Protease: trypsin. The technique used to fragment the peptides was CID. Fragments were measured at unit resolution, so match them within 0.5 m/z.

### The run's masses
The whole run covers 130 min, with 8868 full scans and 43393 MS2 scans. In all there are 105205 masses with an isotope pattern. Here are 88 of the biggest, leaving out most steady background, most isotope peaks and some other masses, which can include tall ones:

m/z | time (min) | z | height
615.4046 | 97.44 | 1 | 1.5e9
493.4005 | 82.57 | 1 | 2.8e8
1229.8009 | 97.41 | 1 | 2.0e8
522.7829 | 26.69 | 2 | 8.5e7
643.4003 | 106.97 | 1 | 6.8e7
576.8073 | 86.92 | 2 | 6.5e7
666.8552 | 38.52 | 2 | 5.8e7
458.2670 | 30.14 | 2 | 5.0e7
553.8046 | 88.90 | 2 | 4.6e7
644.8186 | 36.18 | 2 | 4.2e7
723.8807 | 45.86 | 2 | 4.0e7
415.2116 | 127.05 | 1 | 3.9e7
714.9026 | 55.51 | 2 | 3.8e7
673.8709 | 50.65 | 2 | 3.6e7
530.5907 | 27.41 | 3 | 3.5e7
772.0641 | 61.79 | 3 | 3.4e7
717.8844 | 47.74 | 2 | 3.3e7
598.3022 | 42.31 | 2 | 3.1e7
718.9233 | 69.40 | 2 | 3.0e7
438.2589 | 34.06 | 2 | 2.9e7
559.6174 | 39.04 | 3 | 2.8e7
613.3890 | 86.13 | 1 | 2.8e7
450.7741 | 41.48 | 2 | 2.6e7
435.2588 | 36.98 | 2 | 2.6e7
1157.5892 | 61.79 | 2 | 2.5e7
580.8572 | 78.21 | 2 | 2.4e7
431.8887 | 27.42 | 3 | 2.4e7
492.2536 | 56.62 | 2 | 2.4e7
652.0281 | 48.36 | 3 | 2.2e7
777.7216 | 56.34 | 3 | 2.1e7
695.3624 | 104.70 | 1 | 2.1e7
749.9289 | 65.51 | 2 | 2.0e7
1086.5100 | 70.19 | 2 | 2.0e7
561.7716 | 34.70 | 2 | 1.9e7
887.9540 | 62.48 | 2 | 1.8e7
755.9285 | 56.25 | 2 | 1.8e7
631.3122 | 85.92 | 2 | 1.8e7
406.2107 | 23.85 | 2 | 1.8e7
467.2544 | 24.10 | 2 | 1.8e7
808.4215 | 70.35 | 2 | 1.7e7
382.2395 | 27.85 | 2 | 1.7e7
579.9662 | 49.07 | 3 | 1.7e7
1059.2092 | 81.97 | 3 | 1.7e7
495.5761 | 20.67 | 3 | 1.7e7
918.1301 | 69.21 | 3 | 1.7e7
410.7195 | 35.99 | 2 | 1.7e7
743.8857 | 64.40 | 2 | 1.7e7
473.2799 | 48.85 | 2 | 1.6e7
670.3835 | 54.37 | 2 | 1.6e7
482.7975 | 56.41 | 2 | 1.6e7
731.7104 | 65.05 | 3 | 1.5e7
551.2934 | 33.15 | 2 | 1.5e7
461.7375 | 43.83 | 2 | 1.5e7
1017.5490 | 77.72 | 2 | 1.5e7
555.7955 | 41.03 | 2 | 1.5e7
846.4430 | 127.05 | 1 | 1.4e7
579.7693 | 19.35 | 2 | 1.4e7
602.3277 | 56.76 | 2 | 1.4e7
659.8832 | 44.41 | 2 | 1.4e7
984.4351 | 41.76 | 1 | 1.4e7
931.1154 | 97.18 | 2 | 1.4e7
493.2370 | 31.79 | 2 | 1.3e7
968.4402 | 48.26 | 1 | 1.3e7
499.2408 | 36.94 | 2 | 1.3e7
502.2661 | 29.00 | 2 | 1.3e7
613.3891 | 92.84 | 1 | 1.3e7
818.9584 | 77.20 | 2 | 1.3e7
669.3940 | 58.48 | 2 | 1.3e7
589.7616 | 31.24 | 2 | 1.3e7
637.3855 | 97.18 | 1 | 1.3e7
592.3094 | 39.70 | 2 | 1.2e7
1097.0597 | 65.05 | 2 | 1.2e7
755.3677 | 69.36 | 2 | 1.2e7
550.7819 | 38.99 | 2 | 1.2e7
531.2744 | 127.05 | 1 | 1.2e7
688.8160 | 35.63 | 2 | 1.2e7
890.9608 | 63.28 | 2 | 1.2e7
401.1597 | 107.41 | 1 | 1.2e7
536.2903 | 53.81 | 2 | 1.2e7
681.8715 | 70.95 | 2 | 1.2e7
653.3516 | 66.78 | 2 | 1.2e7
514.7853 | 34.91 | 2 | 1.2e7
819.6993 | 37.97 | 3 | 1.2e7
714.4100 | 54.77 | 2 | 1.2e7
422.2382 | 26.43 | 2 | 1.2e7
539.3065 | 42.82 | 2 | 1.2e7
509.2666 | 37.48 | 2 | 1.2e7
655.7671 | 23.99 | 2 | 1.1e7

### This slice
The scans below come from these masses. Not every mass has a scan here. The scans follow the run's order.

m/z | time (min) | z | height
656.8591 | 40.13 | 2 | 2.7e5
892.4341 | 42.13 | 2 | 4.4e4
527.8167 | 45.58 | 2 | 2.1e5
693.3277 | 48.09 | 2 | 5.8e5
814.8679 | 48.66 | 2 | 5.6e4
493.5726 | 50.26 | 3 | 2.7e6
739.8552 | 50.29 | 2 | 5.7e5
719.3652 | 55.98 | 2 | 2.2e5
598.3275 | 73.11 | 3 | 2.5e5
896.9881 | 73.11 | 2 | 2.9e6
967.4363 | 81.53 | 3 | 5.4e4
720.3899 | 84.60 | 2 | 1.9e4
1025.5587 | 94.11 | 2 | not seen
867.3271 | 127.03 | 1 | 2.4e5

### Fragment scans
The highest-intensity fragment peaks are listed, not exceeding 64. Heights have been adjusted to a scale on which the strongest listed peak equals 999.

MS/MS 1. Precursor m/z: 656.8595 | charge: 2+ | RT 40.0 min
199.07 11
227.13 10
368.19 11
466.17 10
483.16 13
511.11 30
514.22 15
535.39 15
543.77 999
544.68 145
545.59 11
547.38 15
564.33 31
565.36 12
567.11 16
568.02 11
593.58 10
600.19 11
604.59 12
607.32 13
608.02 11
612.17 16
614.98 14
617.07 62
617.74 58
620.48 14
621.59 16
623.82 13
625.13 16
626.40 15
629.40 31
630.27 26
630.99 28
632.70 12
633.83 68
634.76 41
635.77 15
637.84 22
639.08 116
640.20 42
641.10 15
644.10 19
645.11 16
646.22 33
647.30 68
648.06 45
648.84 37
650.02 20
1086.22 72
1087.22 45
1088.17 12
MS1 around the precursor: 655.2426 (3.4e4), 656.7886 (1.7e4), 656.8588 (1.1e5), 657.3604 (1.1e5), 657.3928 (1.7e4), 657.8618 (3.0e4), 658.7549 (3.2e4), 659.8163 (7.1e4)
Likeliest peptide: ILPENVQGDLSK
Estimated probability: 0.40
Interpreted peaks: 543.77: y10^2, 629.40: y6-H2O, 647.30: y6

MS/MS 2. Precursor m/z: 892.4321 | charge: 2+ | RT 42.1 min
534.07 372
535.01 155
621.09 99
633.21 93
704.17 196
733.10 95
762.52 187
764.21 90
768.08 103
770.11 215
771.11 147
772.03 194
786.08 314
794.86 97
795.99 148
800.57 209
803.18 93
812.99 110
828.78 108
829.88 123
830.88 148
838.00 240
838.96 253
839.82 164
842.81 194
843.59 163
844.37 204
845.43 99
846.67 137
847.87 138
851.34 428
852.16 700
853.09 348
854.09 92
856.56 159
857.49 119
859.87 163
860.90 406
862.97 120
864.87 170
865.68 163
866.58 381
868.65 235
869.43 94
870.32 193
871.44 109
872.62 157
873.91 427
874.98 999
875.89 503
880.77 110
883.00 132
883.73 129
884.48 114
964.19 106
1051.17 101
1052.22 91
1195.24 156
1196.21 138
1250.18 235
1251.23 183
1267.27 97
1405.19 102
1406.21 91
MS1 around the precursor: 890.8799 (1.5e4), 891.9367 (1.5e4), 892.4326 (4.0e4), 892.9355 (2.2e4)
Likeliest peptide: AIM(+15.99)ADAGSSLM(+15.99)GIGTATGK
Estimated probability: 0.90
Interpreted peaks: 534.07: y6, 535.01: y6+i, 704.17: y8, 733.10: b8, 851.34: y9, 964.19: y10, 1051.17: y11, 1195.24: y13, 1196.21: y13+i

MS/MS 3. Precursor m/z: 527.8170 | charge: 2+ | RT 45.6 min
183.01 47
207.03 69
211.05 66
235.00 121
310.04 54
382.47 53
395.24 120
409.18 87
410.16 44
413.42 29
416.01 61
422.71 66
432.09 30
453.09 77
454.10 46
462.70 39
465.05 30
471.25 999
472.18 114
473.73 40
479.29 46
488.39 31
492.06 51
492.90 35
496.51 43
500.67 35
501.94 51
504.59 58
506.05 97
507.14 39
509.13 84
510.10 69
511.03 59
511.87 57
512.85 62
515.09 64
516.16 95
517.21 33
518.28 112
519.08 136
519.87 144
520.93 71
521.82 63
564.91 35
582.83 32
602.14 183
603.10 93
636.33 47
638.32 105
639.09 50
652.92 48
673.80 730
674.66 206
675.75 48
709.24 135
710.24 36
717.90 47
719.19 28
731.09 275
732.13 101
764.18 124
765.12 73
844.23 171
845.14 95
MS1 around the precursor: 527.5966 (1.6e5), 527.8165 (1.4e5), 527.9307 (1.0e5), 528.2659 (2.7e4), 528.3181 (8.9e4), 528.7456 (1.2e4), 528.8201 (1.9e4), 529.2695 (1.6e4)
Likeliest peptide: LPIESVQLR
Estimated probability: 0.99
Interpreted peaks: 183.01: a2, 211.05: b2, 416.01: y3, 453.09: b4, 471.25: y8^2, 515.09: y4, 602.14: y5, 603.10: y5+i, 731.09: y6, 732.13: y6+i, 844.23: y7, 845.14: y7+i

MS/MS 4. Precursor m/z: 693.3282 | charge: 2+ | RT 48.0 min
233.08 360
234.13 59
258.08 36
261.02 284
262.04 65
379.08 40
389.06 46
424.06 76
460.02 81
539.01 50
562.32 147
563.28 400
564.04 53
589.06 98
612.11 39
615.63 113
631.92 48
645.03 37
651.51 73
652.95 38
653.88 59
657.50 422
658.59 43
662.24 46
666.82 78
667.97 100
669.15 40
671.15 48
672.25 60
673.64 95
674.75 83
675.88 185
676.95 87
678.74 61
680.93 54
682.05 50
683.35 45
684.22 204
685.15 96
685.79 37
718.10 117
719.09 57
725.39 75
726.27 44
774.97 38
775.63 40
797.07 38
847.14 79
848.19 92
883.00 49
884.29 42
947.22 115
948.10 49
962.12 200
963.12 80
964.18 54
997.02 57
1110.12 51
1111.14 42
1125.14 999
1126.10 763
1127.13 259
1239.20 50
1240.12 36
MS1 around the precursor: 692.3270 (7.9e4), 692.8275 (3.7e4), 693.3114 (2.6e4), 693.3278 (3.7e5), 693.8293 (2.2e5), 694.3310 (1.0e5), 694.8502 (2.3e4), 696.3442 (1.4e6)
Likeliest peptide: FIYDEEEALEK
Estimated probability: 0.99
Interpreted peaks: 233.08: a2, 261.02: b2, 389.06: y3, 460.02: y4, 539.01: b4, 563.28: y9^2, 589.06: y5, 667.97: b5, 669.15: b5+i, 684.22: parent-H2O^2, 718.10: y6, 719.09: y6+i, 797.07: b6, 847.14: y7, 962.12: y8, 963.12: y8+i, 997.02: b8, 1110.12: b9, 1111.14: b9+i, 1125.14: y9, 1126.10: y9+i, 1239.20: b10, 1240.12: b10+i

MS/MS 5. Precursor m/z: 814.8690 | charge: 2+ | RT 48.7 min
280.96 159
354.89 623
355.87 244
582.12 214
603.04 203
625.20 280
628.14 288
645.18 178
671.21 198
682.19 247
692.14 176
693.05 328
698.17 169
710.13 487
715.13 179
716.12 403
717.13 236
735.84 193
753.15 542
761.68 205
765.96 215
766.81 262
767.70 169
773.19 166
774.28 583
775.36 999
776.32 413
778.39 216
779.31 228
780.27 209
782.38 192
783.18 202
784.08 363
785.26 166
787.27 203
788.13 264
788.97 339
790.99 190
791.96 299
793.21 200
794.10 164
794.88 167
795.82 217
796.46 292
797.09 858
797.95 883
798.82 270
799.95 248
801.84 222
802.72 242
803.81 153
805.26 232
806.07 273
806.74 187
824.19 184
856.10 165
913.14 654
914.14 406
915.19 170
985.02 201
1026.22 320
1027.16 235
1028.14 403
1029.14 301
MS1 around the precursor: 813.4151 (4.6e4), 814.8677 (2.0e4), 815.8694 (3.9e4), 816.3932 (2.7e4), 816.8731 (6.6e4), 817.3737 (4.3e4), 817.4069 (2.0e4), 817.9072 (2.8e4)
Likeliest peptide: ASEWEIGYNAM(+15.99)VDK
Estimated probability: 0.90
Interpreted peaks: 603.04: b5, 671.21: y11^2, 693.05: y6, 698.17: b6-H2O, 716.12: b6, 717.13: b6+i, 735.84: y12^2, 773.19: b7, 779.31: y13^2, 856.10: y7, 913.14: y8, 914.14: y8+i, 1026.22: y9, 1027.16: y9+i

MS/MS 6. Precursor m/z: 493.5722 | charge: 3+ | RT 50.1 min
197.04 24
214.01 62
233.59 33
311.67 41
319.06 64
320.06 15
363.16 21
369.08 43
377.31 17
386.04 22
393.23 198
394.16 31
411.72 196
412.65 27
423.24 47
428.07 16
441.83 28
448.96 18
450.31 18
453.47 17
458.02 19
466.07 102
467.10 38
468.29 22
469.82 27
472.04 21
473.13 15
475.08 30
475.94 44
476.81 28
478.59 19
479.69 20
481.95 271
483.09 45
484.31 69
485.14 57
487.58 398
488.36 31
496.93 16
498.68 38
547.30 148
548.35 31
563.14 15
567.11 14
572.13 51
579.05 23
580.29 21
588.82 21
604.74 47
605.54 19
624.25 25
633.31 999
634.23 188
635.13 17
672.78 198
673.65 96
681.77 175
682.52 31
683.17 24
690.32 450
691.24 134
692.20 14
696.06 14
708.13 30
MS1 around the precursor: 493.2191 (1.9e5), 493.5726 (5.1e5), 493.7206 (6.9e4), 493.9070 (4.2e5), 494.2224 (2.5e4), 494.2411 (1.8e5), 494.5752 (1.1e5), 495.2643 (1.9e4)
Likeliest peptide: VNGDTFHELFGSR
Estimated probability: 0.99
Interpreted peaks: 197.04: b2-NH3, 214.01: b2, 319.06: y3, 369.08: b4-NH3, 423.24: y7^2, 466.07: y4, 467.10: y4+i, 487.58: parent-H2O^3, 547.30: y9^2, 604.74: y10^2, 633.31: y11^2, 681.77: y12-NH3^2 or y12-H2O^2, 690.32: y12^2

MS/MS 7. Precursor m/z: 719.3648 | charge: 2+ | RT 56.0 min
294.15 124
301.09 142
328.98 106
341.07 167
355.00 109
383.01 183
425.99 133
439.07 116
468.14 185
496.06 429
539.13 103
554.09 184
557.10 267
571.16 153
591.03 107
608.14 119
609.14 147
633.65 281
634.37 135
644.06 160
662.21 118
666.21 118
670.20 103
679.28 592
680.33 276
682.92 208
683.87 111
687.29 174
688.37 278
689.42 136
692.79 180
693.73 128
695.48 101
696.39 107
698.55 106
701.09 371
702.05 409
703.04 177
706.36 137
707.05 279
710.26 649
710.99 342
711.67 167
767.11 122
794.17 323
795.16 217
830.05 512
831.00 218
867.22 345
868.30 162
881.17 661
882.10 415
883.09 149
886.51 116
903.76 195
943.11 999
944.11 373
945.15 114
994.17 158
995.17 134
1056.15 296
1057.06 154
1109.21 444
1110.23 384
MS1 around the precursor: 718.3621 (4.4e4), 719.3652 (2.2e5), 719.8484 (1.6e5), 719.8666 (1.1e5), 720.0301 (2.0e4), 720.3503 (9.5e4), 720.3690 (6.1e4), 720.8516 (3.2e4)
Likeliest peptide: ASGIDLSDANTVFK
Estimated probability: 0.99
Interpreted peaks: 328.98: b4, 425.99: b5-H2O, 539.13: b6-H2O, 557.10: b6, 591.03: y5-NH3, 608.14: y5, 644.06: b7, 662.21: y6-NH3, 679.28: y6, 680.33: y6+i, 710.26: parent-H2O^2, 710.99: parent-NH3^2, 794.17: y7, 830.05: b9, 831.00: b9+i, 881.17: y8, 882.10: y8+i, 994.17: y9, 1109.21: y10, 1110.23: y10+i

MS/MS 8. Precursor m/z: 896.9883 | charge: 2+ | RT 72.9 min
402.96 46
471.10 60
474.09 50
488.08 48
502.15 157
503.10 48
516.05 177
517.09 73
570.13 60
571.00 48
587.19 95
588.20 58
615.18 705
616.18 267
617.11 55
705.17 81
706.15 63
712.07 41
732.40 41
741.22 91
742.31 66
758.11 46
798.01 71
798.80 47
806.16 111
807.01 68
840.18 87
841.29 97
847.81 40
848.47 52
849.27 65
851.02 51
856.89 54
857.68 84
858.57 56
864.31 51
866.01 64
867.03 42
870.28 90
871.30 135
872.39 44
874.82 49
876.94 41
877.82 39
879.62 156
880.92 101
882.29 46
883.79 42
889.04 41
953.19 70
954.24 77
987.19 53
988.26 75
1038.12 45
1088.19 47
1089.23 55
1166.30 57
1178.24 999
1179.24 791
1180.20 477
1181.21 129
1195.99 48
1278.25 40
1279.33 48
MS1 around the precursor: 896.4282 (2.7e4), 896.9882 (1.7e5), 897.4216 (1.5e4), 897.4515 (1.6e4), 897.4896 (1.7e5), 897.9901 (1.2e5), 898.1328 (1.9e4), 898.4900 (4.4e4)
Likeliest peptide: VVIFGVPGAFTPTC(+57.02)SLK
Estimated probability: 0.99
Interpreted peaks: 488.08: a5, 516.05: b5, 517.09: b5+i, 587.19: a6, 615.18: b6, 616.18: b6+i, 705.17: y6, 741.22: y14^2 or a8, 806.16: y7, 807.01: y7+i, 840.18: b9, 953.19: y8, 1178.24: y11, 1179.24: y11+i

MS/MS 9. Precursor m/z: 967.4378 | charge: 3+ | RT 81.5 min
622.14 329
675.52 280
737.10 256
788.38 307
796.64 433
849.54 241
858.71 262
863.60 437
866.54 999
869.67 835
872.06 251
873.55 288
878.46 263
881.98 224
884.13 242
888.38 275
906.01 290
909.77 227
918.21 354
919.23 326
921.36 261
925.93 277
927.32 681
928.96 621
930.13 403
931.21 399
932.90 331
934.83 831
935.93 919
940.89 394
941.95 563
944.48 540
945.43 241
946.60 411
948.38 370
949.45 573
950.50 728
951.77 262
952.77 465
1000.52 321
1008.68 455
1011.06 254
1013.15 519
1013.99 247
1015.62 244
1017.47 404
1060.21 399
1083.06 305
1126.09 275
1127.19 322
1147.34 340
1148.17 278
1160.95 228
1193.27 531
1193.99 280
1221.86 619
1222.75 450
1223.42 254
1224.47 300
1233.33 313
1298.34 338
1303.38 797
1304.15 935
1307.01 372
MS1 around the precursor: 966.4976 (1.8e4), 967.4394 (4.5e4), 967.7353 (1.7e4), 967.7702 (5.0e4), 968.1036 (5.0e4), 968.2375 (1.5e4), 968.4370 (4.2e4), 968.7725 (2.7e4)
Likeliest peptide: FFYGPDTYFGHEVTLLEM(+15.99)DGQFDR
Estimated probability: 0.90
Interpreted peaks: 622.14: y5, 737.10: y6, 869.67: y22^3, 881.98: y15^2, 884.13: y7, 888.38: b15^2, 944.48: b16^2, 1013.15: y8, 1013.99: y8+i, 1193.99: y20^2

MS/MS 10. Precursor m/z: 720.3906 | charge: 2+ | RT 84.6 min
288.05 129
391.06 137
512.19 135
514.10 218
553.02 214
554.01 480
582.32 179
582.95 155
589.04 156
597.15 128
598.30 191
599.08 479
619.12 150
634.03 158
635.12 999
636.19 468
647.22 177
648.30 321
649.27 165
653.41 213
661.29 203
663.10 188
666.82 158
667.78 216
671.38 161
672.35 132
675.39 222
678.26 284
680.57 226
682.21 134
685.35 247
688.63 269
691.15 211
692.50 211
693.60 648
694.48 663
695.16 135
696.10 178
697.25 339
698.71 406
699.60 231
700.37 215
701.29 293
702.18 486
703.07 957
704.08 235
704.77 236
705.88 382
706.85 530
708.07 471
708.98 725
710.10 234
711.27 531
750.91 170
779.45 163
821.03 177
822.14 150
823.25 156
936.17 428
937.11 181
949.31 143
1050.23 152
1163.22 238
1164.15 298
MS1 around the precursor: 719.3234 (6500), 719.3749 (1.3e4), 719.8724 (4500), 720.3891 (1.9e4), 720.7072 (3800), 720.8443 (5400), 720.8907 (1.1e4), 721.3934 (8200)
Likeliest peptide: YLNLDC(+57.02)FLILR
Estimated probability: 0.65
Interpreted peaks: 288.05: y2, 391.06: b3, 582.32: y9^2, 619.12: b5, 661.29: y5, 711.27: parent-H2O^2, 779.45: b6, 936.17: y7, 937.11: y7+i

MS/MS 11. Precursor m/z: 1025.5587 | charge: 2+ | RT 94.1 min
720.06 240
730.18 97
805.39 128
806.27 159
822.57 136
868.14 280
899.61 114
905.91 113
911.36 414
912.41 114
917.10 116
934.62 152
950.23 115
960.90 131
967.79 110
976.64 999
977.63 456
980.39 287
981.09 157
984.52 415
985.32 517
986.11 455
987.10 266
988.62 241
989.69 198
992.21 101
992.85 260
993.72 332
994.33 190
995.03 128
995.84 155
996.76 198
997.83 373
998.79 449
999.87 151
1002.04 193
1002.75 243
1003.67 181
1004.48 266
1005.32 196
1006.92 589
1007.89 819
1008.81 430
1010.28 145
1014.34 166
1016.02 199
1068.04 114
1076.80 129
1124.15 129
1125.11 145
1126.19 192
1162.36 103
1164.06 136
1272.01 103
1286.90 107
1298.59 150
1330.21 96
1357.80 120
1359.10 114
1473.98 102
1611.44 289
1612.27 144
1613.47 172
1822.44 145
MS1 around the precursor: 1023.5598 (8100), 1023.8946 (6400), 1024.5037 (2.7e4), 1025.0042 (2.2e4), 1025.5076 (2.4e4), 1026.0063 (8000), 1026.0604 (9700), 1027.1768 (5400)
Likeliest peptide: no peptide assigned

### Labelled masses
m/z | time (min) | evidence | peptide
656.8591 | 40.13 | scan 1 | ILPENVQGDLSK (only a guess)
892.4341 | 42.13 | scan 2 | AIM(+15.99)ADAGSSLM(+15.99)GIGTATGK
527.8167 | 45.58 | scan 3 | LPIESVQLR
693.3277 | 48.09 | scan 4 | FIYDEEEALEK
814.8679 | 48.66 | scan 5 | ASEWEIGYNAM(+15.99)VDK
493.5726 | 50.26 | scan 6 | VNGDTFHELFGSR
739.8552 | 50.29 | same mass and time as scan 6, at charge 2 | VNGDTFHELFGSR
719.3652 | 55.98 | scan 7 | ASGIDLSDANTVFK
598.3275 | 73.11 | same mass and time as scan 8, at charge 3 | VVIFGVPGAFTPTC(+57.02)SLK
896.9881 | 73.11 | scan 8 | VVIFGVPGAFTPTC(+57.02)SLK
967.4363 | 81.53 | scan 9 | FFYGPDTYFGHEVTLLEM(+15.99)DGQFDR
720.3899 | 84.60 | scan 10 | YLNLDC(+57.02)FLILR (uncertain)
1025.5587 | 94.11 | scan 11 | no label
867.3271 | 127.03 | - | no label